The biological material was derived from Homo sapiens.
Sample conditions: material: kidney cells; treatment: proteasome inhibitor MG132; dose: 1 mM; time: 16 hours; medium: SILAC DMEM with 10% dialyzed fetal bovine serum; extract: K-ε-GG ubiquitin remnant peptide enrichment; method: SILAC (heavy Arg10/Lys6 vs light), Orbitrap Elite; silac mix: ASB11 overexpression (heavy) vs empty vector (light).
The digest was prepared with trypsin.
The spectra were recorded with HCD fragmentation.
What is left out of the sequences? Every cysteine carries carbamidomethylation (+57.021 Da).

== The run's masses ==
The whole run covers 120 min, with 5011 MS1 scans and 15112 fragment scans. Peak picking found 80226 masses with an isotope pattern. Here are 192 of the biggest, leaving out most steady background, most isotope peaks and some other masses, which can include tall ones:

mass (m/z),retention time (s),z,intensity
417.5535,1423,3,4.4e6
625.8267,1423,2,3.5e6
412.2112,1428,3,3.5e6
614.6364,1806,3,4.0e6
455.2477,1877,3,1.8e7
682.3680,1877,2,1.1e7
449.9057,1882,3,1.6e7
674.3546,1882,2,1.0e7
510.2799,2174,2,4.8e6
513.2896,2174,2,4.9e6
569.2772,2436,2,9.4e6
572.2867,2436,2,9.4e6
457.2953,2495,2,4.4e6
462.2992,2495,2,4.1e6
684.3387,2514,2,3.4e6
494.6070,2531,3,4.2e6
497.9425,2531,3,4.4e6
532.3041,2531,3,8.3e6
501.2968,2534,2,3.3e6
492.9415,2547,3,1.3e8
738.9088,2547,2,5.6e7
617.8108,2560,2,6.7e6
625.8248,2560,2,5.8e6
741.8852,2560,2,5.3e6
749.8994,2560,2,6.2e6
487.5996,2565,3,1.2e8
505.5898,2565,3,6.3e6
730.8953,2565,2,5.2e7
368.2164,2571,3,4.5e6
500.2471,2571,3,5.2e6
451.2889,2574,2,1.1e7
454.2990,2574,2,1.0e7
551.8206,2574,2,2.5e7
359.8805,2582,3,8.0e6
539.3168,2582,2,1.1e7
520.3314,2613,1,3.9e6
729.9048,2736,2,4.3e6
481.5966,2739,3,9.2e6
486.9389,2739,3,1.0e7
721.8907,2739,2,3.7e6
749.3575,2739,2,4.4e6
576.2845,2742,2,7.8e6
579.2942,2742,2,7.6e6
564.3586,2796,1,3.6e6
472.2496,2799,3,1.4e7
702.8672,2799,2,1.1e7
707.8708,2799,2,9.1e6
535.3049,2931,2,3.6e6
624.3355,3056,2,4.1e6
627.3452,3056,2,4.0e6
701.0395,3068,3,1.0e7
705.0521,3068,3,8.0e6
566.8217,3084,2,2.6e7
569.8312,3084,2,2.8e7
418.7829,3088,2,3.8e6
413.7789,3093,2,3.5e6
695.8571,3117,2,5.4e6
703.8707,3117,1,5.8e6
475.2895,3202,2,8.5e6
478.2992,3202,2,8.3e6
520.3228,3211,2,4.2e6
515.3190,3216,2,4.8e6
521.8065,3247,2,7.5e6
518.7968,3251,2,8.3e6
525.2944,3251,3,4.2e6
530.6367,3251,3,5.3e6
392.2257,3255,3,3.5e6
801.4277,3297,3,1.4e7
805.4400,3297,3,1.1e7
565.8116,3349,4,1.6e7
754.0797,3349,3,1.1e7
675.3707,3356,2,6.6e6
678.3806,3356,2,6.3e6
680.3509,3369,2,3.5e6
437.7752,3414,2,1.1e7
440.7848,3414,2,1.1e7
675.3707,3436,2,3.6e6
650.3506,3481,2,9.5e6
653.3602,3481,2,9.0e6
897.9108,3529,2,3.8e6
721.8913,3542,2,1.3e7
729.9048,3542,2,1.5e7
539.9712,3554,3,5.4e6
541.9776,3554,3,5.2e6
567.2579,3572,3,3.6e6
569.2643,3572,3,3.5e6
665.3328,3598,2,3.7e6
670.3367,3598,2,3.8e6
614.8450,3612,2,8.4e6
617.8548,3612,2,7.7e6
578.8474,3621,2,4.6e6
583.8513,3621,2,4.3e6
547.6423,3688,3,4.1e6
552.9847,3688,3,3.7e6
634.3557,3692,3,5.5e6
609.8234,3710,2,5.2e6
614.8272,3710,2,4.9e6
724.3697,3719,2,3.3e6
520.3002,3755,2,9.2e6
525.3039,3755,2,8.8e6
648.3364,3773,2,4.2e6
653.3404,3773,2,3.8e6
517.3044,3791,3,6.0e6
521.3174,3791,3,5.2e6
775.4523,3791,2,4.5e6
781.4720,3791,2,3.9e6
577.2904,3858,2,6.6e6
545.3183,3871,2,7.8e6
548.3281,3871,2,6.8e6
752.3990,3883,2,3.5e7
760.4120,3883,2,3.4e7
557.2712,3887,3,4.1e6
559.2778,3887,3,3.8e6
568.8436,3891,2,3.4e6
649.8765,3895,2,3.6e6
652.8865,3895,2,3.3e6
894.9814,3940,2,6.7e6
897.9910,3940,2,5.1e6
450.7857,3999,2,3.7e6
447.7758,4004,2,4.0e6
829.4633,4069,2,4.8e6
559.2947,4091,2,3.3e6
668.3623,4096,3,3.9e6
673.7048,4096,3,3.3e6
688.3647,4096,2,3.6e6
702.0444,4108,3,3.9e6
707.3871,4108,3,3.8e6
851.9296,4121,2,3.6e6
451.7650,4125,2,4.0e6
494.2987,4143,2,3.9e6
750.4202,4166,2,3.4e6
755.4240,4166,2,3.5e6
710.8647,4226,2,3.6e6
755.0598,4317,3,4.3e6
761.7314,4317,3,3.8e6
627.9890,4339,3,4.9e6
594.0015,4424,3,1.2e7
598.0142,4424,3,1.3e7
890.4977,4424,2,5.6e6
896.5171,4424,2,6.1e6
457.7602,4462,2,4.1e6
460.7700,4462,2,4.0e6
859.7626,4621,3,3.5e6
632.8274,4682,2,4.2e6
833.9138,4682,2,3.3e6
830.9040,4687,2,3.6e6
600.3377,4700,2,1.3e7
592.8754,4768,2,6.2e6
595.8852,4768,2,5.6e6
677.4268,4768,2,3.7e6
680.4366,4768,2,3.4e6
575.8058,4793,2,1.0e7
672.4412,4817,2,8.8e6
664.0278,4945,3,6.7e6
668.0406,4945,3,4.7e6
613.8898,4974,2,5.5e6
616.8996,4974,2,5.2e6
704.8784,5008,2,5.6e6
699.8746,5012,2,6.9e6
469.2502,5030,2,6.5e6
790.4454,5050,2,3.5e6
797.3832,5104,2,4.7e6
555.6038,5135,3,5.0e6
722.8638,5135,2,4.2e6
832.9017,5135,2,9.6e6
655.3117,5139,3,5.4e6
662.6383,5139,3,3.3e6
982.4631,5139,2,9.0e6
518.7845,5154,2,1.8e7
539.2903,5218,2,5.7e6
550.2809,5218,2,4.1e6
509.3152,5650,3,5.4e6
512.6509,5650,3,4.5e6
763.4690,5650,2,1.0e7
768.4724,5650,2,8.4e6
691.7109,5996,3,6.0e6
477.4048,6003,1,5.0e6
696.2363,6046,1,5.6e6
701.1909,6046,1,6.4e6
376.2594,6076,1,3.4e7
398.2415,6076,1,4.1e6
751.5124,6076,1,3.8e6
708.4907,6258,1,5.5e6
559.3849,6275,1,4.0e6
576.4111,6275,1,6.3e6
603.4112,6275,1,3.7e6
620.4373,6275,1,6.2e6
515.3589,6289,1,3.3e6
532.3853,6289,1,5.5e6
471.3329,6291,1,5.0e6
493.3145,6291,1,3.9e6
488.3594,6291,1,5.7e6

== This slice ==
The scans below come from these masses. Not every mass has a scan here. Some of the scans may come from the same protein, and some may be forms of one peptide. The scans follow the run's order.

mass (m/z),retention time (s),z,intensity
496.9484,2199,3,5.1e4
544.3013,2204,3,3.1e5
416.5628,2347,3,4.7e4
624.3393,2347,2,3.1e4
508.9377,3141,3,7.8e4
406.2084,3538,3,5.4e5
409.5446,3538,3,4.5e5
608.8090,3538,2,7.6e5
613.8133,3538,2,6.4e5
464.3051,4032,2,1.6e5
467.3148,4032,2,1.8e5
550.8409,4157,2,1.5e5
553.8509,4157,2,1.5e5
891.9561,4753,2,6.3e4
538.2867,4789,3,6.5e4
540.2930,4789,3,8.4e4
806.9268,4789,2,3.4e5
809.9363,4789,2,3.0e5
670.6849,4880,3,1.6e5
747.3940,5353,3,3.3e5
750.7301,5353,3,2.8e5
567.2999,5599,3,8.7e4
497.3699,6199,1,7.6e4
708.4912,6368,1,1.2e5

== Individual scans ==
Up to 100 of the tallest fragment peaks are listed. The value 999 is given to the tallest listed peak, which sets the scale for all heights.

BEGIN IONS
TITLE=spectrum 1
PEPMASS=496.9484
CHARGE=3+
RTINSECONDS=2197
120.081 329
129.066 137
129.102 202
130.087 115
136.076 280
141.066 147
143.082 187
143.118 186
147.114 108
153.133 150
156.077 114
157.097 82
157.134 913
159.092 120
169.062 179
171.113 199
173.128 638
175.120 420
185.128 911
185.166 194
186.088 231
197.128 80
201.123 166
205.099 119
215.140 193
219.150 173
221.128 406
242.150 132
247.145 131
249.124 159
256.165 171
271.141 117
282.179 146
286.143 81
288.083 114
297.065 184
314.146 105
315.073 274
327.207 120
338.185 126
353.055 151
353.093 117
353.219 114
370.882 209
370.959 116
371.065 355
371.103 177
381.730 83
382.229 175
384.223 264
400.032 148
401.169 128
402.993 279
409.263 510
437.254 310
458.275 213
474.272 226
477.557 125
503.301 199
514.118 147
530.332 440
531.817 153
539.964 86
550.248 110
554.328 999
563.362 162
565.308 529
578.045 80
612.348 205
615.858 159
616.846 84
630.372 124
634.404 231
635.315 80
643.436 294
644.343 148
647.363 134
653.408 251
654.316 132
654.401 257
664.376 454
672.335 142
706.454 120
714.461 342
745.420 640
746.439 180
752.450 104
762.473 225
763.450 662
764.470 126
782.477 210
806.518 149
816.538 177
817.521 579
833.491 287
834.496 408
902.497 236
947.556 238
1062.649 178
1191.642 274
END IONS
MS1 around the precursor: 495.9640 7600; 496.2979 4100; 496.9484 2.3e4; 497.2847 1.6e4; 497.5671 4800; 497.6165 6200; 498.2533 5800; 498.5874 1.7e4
Annotation:
175.12,y1
338.19,y2
437.25,y3
565.31,y4
664.38,y5
763.45,y6
382.23,y6^2
503.30,y7^2
531.82,y8^2
186.09,b2
314.15,b3
647.36,y5-NH3
746.44,y6-NH3
169.06,b2-NH3
136.08,Y immonium
Match: GQQIGK(gg)VVQVYR [high, 99%]
Source protein: Large ribosomal subunit protein uL24 (RPL26, P61254) (or a close relative)

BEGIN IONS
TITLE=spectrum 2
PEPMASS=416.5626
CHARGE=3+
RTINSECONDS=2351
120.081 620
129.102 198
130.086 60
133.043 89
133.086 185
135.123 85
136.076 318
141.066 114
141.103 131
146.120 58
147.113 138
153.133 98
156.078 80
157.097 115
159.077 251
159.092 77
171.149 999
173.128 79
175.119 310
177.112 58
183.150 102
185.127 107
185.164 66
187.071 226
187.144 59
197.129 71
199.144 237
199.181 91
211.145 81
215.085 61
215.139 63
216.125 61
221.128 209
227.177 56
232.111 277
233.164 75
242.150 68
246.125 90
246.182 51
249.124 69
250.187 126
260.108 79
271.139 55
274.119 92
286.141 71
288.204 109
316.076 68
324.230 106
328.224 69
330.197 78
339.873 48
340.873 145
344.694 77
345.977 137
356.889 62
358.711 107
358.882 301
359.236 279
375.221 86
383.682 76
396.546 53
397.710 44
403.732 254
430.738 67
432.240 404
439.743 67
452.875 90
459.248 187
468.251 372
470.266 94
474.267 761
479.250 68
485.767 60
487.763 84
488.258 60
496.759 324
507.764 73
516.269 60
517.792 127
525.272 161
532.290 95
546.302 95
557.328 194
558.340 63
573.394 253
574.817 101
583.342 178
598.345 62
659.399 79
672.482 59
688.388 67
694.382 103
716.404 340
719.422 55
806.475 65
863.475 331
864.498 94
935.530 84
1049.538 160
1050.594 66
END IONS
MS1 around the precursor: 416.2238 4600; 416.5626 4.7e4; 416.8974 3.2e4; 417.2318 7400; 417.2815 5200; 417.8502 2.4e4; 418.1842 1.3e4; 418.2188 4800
Annotation:
175.12,y1
288.20,y2
359.24,y3
474.27,y4
716.40,y5
358.71,y5^2
863.48,y6
432.24,y6^2
496.76,y7^2
1049.54,y8
525.27,y8^2
199.14,b2
487.76,y7-H2O^2
516.27,y8-H2O^2
171.15,a2
286.14,internal-VGE
120.08,F immonium
488.26,y7-H2O^2 isotope
Match: VVGEFK(gg)DALR [high, 99%]
Source protein: Autophagy-related protein 101 (ATG101, Q9BSB4)

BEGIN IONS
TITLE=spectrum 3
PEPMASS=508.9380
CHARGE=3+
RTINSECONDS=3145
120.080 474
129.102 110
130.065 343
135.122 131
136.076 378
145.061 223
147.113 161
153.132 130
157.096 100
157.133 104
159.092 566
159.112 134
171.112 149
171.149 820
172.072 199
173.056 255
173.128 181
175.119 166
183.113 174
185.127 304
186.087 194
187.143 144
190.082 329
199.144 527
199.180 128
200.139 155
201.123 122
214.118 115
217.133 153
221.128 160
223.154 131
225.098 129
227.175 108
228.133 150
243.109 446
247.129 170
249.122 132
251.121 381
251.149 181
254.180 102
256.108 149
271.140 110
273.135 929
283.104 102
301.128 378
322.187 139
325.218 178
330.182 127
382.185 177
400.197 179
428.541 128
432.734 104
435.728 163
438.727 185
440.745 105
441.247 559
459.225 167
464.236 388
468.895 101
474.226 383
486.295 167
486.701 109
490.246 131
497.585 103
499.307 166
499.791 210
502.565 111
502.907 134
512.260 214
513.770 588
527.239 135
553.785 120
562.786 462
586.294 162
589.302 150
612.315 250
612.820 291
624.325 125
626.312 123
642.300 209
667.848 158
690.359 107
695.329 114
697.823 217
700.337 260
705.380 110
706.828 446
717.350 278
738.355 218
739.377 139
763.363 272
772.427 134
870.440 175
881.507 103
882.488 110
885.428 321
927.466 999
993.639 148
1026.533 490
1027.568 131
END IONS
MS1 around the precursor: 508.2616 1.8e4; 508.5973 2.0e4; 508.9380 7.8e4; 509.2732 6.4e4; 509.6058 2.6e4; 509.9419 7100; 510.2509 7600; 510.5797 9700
Annotation:
185.13,y1
586.29,y4
700.34,y5
870.44,y7
435.73,y7^2
927.47,y8
464.24,y8^2
1026.53,y9
513.77,y9^2
301.13,b2
400.20,b3
589.30,b11^2
330.18,y2-H2O
382.19,b3-H2O
273.14,a2
214.12,internal-VGG
228.13,internal-GGL
136.08,Y immonium
159.09,W immonium
Match: NWVVVGGLNTHYR(+10) [high, 99%]
Source protein: Large ribosomal subunit protein uL24m (MRPL24, Q96A35)

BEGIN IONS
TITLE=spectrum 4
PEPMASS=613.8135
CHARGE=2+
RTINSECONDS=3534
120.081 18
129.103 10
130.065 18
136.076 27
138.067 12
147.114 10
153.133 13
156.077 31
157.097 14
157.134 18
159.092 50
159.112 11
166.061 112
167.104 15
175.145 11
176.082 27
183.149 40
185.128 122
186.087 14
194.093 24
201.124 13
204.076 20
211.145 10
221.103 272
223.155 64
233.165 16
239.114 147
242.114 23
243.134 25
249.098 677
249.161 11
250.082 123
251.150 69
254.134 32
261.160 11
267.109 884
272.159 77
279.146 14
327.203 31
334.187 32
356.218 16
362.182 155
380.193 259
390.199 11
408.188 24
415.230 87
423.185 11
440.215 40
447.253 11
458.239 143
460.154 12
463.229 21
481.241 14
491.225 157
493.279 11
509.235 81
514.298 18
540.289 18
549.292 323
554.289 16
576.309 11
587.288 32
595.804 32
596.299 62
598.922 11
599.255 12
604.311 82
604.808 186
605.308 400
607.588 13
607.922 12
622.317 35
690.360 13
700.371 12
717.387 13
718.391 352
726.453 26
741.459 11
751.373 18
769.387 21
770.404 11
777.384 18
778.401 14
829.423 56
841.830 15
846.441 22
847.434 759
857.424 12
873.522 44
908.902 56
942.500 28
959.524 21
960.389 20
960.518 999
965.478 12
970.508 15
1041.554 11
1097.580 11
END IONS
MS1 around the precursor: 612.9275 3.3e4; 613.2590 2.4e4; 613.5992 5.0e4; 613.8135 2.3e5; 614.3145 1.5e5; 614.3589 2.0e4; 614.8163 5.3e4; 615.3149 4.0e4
Annotation:
185.13,y1
272.16,y2
458.24,y3
605.31,y4
718.39,y5
847.43,y6
960.52,y7
1097.58,y8
549.29,y8^2
267.11,b2
380.19,b3
509.24,b4
622.32,b5
769.39,b6
587.29,y4-H2O
829.42,y6-H2O
942.50,y7-H2O
540.29,y8-H2O^2
249.10,b2-H2O
362.18,b3-H2O
491.23,b4-H2O
604.31,b5-H2O
751.37,b6-H2O
239.11,a2
481.24,a4
604.81,precursor-H2O^2
223.16,internal-HL-CO
233.17,internal-LF-CO
243.13,internal-LE
251.15,internal-HL
261.16,internal-LF
356.22,internal-LEL
390.20,internal-ELF
493.28,internal-HLEL
120.08,F immonium
159.09,W immonium
Match: EHLELFWSR(+10) [high, 99%]
Source protein: Clathrin heavy chain 1 (CLTC, Q00610) (or a close relative)

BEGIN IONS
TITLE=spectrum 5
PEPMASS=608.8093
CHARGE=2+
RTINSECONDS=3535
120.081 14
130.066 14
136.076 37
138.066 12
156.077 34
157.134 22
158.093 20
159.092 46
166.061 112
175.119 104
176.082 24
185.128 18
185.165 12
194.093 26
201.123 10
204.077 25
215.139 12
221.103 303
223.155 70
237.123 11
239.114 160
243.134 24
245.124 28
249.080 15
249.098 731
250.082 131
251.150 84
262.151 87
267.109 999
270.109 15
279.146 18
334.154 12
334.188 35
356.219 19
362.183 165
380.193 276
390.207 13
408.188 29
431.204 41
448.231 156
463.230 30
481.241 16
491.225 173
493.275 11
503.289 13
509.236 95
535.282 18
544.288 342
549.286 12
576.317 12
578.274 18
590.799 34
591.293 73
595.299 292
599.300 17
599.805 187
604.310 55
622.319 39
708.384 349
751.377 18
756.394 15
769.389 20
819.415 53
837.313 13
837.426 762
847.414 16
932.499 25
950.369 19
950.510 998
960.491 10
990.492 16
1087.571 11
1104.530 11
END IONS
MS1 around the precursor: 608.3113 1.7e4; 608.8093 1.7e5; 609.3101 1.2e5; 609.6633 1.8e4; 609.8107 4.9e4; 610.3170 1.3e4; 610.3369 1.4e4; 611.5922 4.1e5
Compared with scan 4, this peptide measures about 10.01 Da lighter. Recurring here: that scan's b2, b3, b4, b5 and b6. Moved by the same mass: that scan's y1 to 175.12, y2 to 262.15, y3 to 448.23, y4 to 595.30, y5 to 708.38.
Annotation:
175.12,y1
262.15,y2
448.23,y3
595.30,y4
708.38,y5
837.43,y6
950.51,y7
1087.57,y8
544.29,y8^2
267.11,b2
380.19,b3
509.24,b4
622.32,b5
769.39,b6
158.09,y1-NH3
245.12,y2-NH3
431.20,y3-NH3
578.27,y4-NH3
819.42,y6-H2O
932.50,y7-H2O
535.28,y8-H2O^2
249.10,b2-H2O
362.18,b3-H2O
491.23,b4-H2O
604.31,b5-H2O
751.38,b6-H2O
239.11,a2
481.24,a4
599.81,precursor-H2O^2
215.14,internal-LE-CO
223.16,internal-HL-CO
243.13,internal-LE
251.15,internal-HL
334.15,internal-FW
356.22,internal-LEL
390.21,internal-ELF
493.28,internal-HLEL
503.29,internal-LELF
120.08,F immonium
159.09,W immonium
Match: EHLELFWSR [high, 99%]
Source protein: Clathrin heavy chain 1 (CLTC, Q00610) (or a close relative)

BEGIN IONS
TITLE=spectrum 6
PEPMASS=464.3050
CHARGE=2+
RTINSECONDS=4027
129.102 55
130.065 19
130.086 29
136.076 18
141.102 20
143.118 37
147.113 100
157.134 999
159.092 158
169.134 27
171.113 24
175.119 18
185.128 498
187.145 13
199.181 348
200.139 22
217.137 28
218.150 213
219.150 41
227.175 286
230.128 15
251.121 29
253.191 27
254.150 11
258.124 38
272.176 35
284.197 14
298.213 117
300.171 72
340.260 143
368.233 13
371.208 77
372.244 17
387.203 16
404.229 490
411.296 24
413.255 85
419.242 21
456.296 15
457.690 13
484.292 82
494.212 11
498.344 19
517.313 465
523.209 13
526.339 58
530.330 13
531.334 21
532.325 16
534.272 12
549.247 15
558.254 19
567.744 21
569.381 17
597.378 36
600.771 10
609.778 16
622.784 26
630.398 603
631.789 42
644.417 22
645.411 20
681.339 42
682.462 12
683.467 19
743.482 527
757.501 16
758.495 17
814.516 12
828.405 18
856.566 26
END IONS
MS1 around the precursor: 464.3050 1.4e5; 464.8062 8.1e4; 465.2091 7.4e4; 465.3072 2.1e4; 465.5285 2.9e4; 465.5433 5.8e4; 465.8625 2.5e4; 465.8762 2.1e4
Annotation:
147.11,y1
218.15,y2
404.23,y3
517.31,y4
630.40,y5
743.48,y6
372.24,y6^2
856.57,y7
185.13,b2
298.21,b3
411.30,b4
129.10,y1-H2O
130.09,y1-NH3
200.14,y2-H2O
387.20,y3-NH3
157.13,a2
199.18,internal-LI-CO
227.18,internal-LI
230.13,internal-WA-CO
258.12,internal-WA
272.18,internal-IW-CO
300.17,internal-IW
340.26,internal-LII
371.21,internal-IWA
413.26,internal-IIW
484.29,internal-IIWA
526.34,internal-IIIW
159.09,W immonium
219.15,y2 isotope
Match: ALIIIWAK [high, 99%]
Source protein: Gem-associated protein 4 (GEMIN4, P57678)

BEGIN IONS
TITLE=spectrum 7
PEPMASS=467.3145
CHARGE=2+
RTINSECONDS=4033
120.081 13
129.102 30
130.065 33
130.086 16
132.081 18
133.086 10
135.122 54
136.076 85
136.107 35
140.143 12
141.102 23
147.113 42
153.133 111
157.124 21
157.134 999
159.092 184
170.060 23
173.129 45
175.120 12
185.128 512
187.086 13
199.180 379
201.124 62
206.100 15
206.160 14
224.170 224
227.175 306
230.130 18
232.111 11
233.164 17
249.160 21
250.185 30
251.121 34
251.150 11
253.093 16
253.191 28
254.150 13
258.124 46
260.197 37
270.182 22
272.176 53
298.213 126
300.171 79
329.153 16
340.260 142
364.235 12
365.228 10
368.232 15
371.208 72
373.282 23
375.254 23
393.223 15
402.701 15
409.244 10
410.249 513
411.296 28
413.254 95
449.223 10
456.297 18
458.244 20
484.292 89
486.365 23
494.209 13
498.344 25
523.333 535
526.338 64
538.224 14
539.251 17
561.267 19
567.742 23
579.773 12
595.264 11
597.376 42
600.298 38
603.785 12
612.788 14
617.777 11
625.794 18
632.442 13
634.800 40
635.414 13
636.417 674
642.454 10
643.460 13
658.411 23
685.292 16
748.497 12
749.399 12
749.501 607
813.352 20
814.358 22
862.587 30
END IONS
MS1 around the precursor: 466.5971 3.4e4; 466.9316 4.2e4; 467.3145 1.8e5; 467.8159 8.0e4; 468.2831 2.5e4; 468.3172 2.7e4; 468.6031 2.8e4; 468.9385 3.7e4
Against scan 6, this peptide measures about 6.02 Da heavier. Shared peaks include that scan's b2, b3 and b4. Moved by the same mass: scan 6's y1 to 153.13, y2 to 224.17, y3 to 410.25, y4 to 523.33, y5 to 636.42.
Annotation:
153.13,y1
224.17,y2
410.25,y3
523.33,y4
636.42,y5
749.50,y6
375.25,y6^2
862.59,y7
185.13,b2
298.21,b3
411.30,b4
135.12,y1-H2O
136.11,y1-NH3
206.16,y2-H2O
393.22,y3-NH3
157.13,a2
199.18,internal-LI-CO
227.18,internal-LI
230.13,internal-WA-CO
258.12,internal-WA
272.18,internal-IW-CO
300.17,internal-IW
340.26,internal-LII
371.21,internal-IWA
413.25,internal-IIW
484.29,internal-IIWA
526.34,internal-IIIW
159.09,W immonium
Match: ALIIIWAK(+6) [high, 99%]
Source protein: Gem-associated protein 4 (GEMIN4, P57678)

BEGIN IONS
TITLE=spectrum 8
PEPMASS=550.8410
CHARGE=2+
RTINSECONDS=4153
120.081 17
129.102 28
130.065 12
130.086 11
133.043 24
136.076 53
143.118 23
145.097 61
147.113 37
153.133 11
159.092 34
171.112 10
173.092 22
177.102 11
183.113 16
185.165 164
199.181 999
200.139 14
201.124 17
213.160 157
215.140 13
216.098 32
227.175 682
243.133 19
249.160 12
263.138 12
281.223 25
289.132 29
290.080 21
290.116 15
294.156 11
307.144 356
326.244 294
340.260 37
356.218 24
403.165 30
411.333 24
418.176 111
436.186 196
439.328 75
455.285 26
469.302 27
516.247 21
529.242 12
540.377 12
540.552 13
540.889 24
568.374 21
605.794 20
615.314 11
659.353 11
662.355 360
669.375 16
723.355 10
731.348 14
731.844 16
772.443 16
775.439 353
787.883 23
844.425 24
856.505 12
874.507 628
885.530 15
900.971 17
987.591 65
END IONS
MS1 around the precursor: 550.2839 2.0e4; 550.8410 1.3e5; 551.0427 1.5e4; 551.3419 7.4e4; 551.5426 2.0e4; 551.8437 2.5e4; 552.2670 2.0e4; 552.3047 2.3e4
Annotation:
147.11,y1
307.14,y2
436.19,y3
662.36,y5
775.44,y6
874.51,y7
987.59,y8
227.18,b2
326.24,b3
439.33,b4
129.10,y1-H2O
130.09,y1-NH3
289.13,y2-H2O
290.12,y2-NH3
418.18,y3-H2O
199.18,a2
411.33,a4
185.17,internal-IV-CO
213.16,internal-IV
215.14,internal-LE-CO
243.13,internal-LE
290.08,internal-EC
340.26,internal-LLL
356.22,internal-LLE
403.17,internal-LEC
469.30,internal-LLLE
516.25,internal-LLEC
133.04,C(cam) immonium
Match: LIVLLLECK [high, 99%]
Source protein: Mitotic checkpoint serine/threonine-protein kinase BUB1 (BUB1, O43683)

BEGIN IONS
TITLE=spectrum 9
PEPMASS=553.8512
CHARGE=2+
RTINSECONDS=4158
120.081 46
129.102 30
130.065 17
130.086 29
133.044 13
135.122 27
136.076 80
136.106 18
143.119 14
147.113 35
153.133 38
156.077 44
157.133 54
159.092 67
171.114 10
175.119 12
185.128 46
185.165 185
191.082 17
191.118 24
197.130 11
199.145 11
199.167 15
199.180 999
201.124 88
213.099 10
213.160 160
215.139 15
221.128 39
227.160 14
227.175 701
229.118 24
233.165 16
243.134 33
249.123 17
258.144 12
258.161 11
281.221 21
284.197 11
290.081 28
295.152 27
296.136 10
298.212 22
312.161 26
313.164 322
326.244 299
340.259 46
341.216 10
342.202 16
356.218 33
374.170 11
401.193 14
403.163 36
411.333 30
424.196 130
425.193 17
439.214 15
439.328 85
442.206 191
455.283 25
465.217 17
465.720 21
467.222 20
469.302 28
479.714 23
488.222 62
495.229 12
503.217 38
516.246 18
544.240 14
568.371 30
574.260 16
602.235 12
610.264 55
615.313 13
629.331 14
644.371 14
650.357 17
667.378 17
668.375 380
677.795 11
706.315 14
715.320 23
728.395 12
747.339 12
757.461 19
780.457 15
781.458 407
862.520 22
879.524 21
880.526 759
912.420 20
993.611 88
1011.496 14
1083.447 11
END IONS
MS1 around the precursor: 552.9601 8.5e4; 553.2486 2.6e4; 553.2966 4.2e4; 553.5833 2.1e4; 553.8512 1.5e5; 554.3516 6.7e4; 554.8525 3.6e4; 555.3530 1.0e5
Relative to scan 8, the neutral mass is about 6.02 Da heavier. Shared peaks include that scan's b2, b3 and b4. Moved by the same mass: that scan's y1 to 153.13, y2 to 313.16, y3 to 442.21, y5 to 668.38, y6 to 781.46.
Annotation:
153.13,y1
313.16,y2
442.21,y3
668.38,y5
781.46,y6
880.53,y7
993.61,y8
227.18,b2
326.24,b3
439.33,b4
135.12,y1-H2O
136.11,y1-NH3
295.15,y2-H2O
296.14,y2-NH3
424.20,y3-H2O
650.36,y5-H2O
862.52,y7-H2O
199.18,a2
411.33,a4
185.17,internal-IV-CO
213.16,internal-IV
215.14,internal-LE-CO
243.13,internal-LE
290.08,internal-EC
340.26,internal-LLL
356.22,internal-LLE
403.16,internal-LEC
469.30,internal-LLLE
516.25,internal-LLEC
133.04,C(cam) immonium
425.19,y3-H2O isotope
Match: LIVLLLECK(+6) [high, 99%]
Source protein: Mitotic checkpoint serine/threonine-protein kinase BUB1 (BUB1, O43683)

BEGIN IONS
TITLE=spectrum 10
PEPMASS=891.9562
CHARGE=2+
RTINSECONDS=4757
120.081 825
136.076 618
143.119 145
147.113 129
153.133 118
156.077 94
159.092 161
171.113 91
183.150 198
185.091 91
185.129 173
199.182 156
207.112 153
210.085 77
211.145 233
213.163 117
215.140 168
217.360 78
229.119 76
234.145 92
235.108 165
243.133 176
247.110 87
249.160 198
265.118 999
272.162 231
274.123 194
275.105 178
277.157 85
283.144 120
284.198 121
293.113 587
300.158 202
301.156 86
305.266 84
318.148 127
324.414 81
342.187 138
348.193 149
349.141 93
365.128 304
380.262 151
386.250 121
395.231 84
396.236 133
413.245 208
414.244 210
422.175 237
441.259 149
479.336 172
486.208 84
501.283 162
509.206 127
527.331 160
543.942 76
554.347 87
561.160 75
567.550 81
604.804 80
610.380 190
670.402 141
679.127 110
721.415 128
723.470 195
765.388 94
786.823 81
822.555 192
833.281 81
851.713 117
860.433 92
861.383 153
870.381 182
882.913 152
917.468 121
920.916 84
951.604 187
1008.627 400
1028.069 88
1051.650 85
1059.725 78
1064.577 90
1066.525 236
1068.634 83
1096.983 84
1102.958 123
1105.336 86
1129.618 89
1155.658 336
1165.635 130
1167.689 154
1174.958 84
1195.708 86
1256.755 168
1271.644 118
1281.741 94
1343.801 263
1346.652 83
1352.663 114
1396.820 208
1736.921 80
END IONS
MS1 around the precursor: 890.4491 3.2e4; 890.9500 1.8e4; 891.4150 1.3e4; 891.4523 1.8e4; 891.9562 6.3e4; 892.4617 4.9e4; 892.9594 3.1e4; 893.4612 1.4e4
Annotation:
153.13,y1
380.26,y3
479.34,y4
610.38,y5
723.47,y6
1155.66,y10
293.11,b2
275.11,b2-H2O
422.18,b3-H2O
509.21,b4-H2O
265.12,a2
120.08,F immonium
136.08,Y immonium
Match: EYFSTFGEVLMVQVK(+6) [high, 99%]
Source protein: TAR DNA-binding protein 43 (TARDBP, Q13148)

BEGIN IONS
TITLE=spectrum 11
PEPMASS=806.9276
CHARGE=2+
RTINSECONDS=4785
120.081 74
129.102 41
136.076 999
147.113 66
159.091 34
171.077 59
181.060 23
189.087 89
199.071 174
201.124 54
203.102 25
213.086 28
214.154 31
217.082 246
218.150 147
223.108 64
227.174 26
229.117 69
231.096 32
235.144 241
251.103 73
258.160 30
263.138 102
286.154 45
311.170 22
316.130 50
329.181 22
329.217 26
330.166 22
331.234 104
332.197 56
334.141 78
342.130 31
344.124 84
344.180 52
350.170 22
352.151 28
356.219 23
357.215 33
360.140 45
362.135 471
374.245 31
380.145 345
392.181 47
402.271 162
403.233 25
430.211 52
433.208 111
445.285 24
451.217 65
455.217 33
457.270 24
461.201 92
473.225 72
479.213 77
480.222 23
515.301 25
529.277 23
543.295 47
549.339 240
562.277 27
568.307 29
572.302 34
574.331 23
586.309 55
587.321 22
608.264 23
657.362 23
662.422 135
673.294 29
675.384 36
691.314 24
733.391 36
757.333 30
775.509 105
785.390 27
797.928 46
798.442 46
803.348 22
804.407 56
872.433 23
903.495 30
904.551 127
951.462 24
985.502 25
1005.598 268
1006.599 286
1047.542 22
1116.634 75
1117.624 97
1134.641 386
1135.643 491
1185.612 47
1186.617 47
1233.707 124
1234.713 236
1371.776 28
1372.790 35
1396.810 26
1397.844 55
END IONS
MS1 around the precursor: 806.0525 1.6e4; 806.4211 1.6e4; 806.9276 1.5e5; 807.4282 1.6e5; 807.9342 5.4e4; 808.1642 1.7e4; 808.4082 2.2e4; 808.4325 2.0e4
Annotation:
147.11,y1
218.15,y2
331.23,y3
402.27,y4
549.34,y5
662.42,y6
775.51,y7
904.55,y8
1005.60,y9
1134.64,y10
1233.71,y11
217.08,b2
380.15,b3
479.21,b4
129.10,y1-H2O
201.12,y2-NH3
1116.63,y10-H2O
1117.62,y10-NH3
199.07,b2-H2O
362.14,b3-H2O
461.20,b4-H2O
189.09,a2
352.15,a3
451.22,a4
797.93,precursor-H2O^2
203.10,internal-ET-CO
213.09,internal-ET-H2O
223.11,internal-SY-CO
227.17,internal-LI
229.12,internal-VE
231.10,internal-ET
235.14,internal-YV-CO
251.10,internal-SY
263.14,internal-YV
330.17,internal-VET
332.20,internal-IFA
342.13,internal-ETE-H2O
344.18,internal-TEL
350.17,internal-SYV
356.22,internal-ELI
360.14,internal-ETE
374.25,internal-LIF
392.18,internal-YVE
403.23,internal-FALA
445.29,internal-LIFA
457.27,internal-TELI
473.23,internal-ETEL
120.08,F immonium
136.08,Y immonium
480.22,b4 isotope
798.44,precursor-H2O^2 isotope
1006.60,y9 isotope
1135.64,y10 isotope
Match: ESYVETELIFALAK [high, 99%]
Source protein: Clathrin heavy chain 1 (CLTC, Q00610)

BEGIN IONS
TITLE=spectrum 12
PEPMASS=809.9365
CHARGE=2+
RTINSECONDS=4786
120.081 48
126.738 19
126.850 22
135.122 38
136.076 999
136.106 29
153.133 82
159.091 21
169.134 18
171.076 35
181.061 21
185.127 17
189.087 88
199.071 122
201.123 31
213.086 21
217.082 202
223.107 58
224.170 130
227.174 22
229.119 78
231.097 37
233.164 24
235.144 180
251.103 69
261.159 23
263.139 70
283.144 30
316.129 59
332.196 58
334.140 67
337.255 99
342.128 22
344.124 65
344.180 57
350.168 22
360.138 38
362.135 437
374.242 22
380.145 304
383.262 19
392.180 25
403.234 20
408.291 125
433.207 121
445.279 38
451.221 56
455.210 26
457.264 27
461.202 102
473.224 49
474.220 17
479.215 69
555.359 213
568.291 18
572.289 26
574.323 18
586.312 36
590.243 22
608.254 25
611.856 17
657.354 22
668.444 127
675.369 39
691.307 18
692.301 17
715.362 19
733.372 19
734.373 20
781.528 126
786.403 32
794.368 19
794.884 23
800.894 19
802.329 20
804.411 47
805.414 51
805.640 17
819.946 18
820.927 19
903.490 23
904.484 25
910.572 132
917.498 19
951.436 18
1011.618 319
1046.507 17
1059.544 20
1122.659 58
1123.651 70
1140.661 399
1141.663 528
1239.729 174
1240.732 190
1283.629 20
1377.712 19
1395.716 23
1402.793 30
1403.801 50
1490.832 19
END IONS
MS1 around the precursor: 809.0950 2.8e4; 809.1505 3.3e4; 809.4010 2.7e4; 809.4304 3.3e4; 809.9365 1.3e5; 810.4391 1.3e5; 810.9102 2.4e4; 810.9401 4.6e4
Against scan 11, this peptide measures about 6.02 Da heavier. Shared peaks include that scan's b2, b3 and b4. Moved by the same mass: scan 11's y1 to 153.13, y2 to 224.17, y3 to 337.26, y4 to 408.29, y5 to 555.36.
Annotation:
153.13,y1
224.17,y2
337.26,y3
408.29,y4
555.36,y5
668.44,y6
781.53,y7
910.57,y8
1011.62,y9
1140.66,y10
1239.73,y11
1402.79,y12
217.08,b2
380.15,b3
479.22,b4
608.25,b5
951.44,b8
1395.72,b12
135.12,y1-H2O
136.11,y1-NH3
1122.66,y10-H2O
611.86,y11-NH3^2
199.07,b2-H2O
362.14,b3-H2O
461.20,b4-H2O
590.24,b5-H2O
1046.51,b9-H2O
189.09,a2
451.22,a4
185.13,internal-AL
201.12,internal-VE-CO
213.09,internal-ET-H2O
223.11,internal-SY-CO
227.17,internal-LI
229.12,internal-VE
231.10,internal-ET
233.16,internal-IF-CO
235.14,internal-YV-CO
251.10,internal-SY
261.16,internal-IF
263.14,internal-YV
332.20,internal-IFA
342.13,internal-ETE-H2O
344.18,internal-TEL
350.17,internal-SYV
360.14,internal-ETE
374.24,internal-LIF
392.18,internal-YVE
403.23,internal-FALA
445.28,internal-LIFA
457.26,internal-TELI
473.22,internal-ETEL
120.08,F immonium
136.08,Y immonium
474.22,internal-ETEL isotope
1123.65,y10-H2O isotope
1141.66,y10 isotope
1240.73,y11 isotope
1403.80,y12 isotope
Match: ESYVETELIFALAK(+6) [high, 99%]
Source protein: Clathrin heavy chain 1 (CLTC, Q00610)

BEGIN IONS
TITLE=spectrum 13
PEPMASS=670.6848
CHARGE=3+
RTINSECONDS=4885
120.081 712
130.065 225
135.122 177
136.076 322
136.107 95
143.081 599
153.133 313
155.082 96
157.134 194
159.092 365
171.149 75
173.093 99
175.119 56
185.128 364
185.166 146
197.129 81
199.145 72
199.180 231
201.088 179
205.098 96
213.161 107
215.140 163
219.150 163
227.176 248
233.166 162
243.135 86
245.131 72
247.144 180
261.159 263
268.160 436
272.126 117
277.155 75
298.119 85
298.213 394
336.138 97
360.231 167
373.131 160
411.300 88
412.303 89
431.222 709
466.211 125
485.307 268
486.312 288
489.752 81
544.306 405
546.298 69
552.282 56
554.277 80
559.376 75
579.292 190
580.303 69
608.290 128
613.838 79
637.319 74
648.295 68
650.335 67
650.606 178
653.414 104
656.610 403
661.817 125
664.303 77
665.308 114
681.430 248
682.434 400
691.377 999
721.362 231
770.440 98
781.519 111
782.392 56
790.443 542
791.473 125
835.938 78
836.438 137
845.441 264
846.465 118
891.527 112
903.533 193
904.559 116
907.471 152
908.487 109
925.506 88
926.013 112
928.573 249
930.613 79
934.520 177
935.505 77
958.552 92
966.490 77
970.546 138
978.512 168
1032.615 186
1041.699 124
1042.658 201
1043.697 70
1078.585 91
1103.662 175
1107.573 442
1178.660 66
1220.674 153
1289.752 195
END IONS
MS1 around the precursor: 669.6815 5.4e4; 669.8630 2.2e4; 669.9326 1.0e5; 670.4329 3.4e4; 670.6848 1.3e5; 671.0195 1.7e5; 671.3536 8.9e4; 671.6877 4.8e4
Annotation:
153.13,y1
268.16,y2
431.22,y3
544.31,y4
691.38,y5
790.44,y6
903.53,y7
1032.62,y8
770.44,y12^2
934.52,y15^2
143.08,b2
272.13,b3
608.29,b6
721.36,b7
907.47,b8
978.51,b9
489.75,b9^2
554.28,b10^2
135.12,y1-H2O
136.11,y1-NH3
925.51,y15-H2O^2
926.01,y15-NH3^2
360.23,internal-LVF
466.21,internal-EQAH
120.08,F immonium
136.08,Y immonium
159.09,W immonium
908.49,b8 isotope
Match: AAEQAHLWAELVFLYDK(+6) [high, 99%]
Source protein: Clathrin heavy chain 1 (CLTC, Q00610) (or a close relative)

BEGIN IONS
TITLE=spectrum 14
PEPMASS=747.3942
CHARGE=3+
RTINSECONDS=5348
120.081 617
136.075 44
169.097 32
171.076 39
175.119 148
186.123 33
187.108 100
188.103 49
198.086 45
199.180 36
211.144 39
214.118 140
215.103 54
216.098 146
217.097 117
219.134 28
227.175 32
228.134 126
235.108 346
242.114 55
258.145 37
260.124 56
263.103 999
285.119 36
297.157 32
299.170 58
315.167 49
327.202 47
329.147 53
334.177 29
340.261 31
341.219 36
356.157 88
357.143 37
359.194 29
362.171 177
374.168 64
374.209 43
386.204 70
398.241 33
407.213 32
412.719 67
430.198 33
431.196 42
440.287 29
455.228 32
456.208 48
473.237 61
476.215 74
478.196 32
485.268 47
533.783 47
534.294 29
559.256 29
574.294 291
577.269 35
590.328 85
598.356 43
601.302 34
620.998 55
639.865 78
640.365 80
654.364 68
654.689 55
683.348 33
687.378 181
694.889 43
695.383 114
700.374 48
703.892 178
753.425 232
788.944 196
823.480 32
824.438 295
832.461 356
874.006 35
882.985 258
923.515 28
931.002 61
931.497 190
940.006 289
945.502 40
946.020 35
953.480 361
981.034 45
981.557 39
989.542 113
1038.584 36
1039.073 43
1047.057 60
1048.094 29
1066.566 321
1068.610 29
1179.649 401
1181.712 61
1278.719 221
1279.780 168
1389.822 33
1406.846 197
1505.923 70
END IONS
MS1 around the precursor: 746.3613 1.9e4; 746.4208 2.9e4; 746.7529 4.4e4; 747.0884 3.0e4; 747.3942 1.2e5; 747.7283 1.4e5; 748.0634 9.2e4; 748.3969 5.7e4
Annotation:
175.12,y1
574.29,y5
687.38,y6
824.44,y7
412.72,y7^2
953.48,y8
1066.57,y9
533.78,y9^2
1179.65,y10
590.33,y10^2
1278.72,y11
639.87,y11^2
703.89,y12^2
753.43,y13^2
788.94,y14^2
832.46,y15^2
882.99,y16^2
940.01,y17^2
989.54,y18^2
1047.06,y19^2
263.10,b2
362.17,b3
476.22,b4
386.20,y3-NH3
694.89,y12-H2O^2
695.38,y12-NH3^2
931.00,y17-H2O^2
931.50,y17-NH3^2
981.03,y18-NH3^2
559.26,b5-H2O
235.11,a2
334.18,a3
186.12,internal-VN-CO
187.11,internal-DV-CO
188.10,internal-NT-CO
198.09,internal-NT-H2O
199.18,internal-LI-CO
214.12,internal-VN
215.10,internal-DV
216.10,internal-NT
227.18,internal-LI
228.13,internal-VQ
242.11,internal-TSA-H2O
258.15,internal-SAV
260.12,internal-TSA
297.16,internal-VNT-H2O
299.17,internal-AVQ
315.17,internal-VNT
327.20,internal-VQV
329.15,internal-DVN
341.22,internal-QVL
359.19,internal-TSAV
374.17,internal-NTSA
398.24,internal-AVQV
430.20,internal-DVNT
440.29,internal-VQVL
120.08,F immonium
534.29,y9^2 isotope
640.37,y11^2 isotope
Match: FDVNTSAVQVLIEHIGNLDR [high, 99%]
Source protein: Clathrin heavy chain 1 (CLTC, Q00610)

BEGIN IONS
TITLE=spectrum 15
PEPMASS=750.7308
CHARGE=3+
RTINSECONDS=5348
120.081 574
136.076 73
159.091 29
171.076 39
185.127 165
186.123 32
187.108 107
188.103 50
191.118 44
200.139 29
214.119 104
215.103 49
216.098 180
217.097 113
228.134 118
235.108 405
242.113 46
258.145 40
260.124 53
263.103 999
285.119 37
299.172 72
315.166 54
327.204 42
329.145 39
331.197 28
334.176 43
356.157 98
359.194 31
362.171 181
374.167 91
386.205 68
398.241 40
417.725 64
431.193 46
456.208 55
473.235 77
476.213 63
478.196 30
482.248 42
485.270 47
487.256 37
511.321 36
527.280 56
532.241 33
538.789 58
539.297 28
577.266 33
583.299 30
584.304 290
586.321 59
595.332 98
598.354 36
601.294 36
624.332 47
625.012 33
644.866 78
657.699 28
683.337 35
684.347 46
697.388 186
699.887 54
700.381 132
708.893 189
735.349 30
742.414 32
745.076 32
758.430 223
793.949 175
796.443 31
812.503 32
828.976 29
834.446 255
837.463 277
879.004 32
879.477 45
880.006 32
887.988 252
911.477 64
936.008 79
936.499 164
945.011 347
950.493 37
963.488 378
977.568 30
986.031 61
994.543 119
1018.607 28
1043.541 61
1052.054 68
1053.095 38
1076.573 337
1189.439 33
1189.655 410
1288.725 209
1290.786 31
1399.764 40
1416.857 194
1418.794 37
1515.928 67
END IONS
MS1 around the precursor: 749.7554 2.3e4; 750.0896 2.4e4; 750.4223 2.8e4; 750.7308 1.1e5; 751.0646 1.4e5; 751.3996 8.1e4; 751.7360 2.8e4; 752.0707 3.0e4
Relative to scan 14, the neutral mass is about 10.01 Da heavier. The peaks in common include scan 14's b2, b3 and b4. Shifted by that mass, divided by the ion's charge: scan 14's y1 to 185.13, y5 to 584.30, y6 to 697.39, y7 to 834.45, y7^2 to 417.73.
Annotation:
185.13,y1
527.28,y4
584.30,y5
697.39,y6
834.45,y7
417.73,y7^2
963.49,y8
482.25,y8^2
1076.57,y9
538.79,y9^2
1189.66,y10
595.33,y10^2
1288.73,y11
644.87,y11^2
708.89,y12^2
758.43,y13^2
793.95,y14^2
837.46,y15^2
887.99,y16^2
945.01,y17^2
994.54,y18^2
1052.05,y19^2
263.10,b2
362.17,b3
476.21,b4
577.27,b5
586.32,y10-H2O^2
699.89,y12-H2O^2
700.38,y12-NH3^2
879.48,y16-NH3^2
936.01,y17-H2O^2
936.50,y17-NH3^2
986.03,y18-NH3^2
235.11,a2
334.18,a3
186.12,internal-VN-CO
187.11,internal-DV-CO
188.10,internal-NT-CO
200.14,internal-VQ-CO
214.12,internal-VN
215.10,internal-DV
216.10,internal-NT
228.13,internal-VQ
242.11,internal-TSA-H2O
258.15,internal-SAV
260.12,internal-TSA
299.17,internal-AVQ
315.17,internal-VNT
327.20,internal-VQV
329.15,internal-DVN
359.19,internal-TSAV
374.17,internal-NTSA
386.21,internal-SAVQ
398.24,internal-AVQV
120.08,F immonium
539.30,y9^2 isotope
Match: FDVNTSAVQVLIEHIGNLDR(+10) [high, 99%]
Source protein: Clathrin heavy chain 1 (CLTC, Q00610)

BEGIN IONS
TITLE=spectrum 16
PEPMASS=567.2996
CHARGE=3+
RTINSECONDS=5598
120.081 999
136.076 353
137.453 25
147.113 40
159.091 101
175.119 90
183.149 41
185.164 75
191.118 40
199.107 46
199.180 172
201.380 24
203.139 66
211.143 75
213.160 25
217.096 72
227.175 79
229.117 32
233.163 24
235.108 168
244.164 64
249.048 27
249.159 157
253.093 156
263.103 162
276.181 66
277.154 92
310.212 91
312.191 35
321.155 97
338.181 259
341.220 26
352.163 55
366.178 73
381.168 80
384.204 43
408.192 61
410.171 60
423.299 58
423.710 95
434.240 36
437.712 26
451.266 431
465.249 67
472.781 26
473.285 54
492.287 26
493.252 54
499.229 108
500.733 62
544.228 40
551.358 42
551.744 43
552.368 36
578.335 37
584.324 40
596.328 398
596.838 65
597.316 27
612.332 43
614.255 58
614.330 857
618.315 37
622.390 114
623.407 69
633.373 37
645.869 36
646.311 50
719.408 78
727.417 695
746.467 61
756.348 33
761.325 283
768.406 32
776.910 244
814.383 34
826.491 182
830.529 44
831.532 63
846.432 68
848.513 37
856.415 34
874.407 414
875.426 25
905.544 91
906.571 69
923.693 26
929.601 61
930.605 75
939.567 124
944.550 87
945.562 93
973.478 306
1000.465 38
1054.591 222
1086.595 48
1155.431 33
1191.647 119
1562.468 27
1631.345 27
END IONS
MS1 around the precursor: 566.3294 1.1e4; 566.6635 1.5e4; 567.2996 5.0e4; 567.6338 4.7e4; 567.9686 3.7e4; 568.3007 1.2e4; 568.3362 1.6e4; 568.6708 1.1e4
Annotation:
175.12,y1
338.18,y2
451.27,y3
614.33,y4
727.42,y5
826.49,y6
939.57,y7
1054.59,y8
1191.65,y9
596.33,y9^2
645.87,y10^2
719.41,y11^2
776.91,y12^2
263.10,b2
410.17,b3
646.31,b5
761.33,b6
381.17,b6^2
874.41,b7
437.71,b7^2
973.48,b8
321.16,y2-NH3
434.24,y3-NH3
768.41,y12-NH3^2
856.42,b7-H2O
235.11,a2
185.16,internal-LV-CO
213.16,internal-LV
229.12,internal-DL
249.16,internal-LY-CO
253.09,internal-HD
277.15,internal-LY
352.16,internal-VHD
366.18,internal-HDL
384.20,internal-FVH
465.25,internal-VHDL
499.23,internal-DFVH
120.08,F immonium
136.08,Y immonium
596.84,y9^2 isotope
875.43,b7 isotope
Match: FDFVHDLVLYLYR [high, 99%]
Source protein: Clathrin heavy chain 1 (CLTC, Q00610)

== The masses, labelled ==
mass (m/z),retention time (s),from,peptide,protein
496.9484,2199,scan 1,GQQIGK(gg)VVQVYR,RPL26 (or a close relative)
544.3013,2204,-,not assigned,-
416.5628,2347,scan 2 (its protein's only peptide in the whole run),VVGEFK(gg)DALR,ATG101 (rests on one peptide)
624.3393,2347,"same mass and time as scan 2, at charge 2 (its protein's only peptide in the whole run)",VVGEFK(gg)DALR,ATG101 (rests on one peptide)
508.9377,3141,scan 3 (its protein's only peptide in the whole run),NWVVVGGLNTHYR(+10),MRPL24 (rests on one peptide)
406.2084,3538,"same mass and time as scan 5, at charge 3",EHLELFWSR,CLTC (or a close relative)
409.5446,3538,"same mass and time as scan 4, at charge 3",EHLELFWSR(+10),CLTC (or a close relative)
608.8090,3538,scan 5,EHLELFWSR,CLTC (or a close relative)
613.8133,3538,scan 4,EHLELFWSR(+10),CLTC (or a close relative)
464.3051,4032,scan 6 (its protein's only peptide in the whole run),ALIIIWAK,GEMIN4 (rests on one peptide)
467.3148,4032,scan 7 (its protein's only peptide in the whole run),ALIIIWAK(+6),GEMIN4 (rests on one peptide)
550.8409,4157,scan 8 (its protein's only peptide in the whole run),LIVLLLECK,BUB1 (rests on one peptide)
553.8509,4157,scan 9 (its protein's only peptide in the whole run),LIVLLLECK(+6),BUB1 (rests on one peptide)
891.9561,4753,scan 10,EYFSTFGEVLMVQVK(+6),TARDBP
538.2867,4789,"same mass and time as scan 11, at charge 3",ESYVETELIFALAK,CLTC
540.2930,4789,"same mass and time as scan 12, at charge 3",ESYVETELIFALAK(+6),CLTC
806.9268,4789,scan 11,ESYVETELIFALAK,CLTC
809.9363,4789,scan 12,ESYVETELIFALAK(+6),CLTC
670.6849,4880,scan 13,AAEQAHLWAELVFLYDK(+6),CLTC (or a close relative)
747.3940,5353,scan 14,FDVNTSAVQVLIEHIGNLDR,CLTC
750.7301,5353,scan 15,FDVNTSAVQVLIEHIGNLDR(+10),CLTC
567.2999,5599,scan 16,FDFVHDLVLYLYR,CLTC
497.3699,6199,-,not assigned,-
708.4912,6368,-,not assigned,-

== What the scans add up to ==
- Scans 4, 5, 11, 12, 13, 14, 15 and 16: 5 peptides of Clathrin heavy chain 1 (CLTC, Q00610). These scans cover residues 781-793, 1075-1094, 1166-1179, 1334-1342 and 1351-1367 of its 1675 residues. 2 of the peptides could also come from a close relative.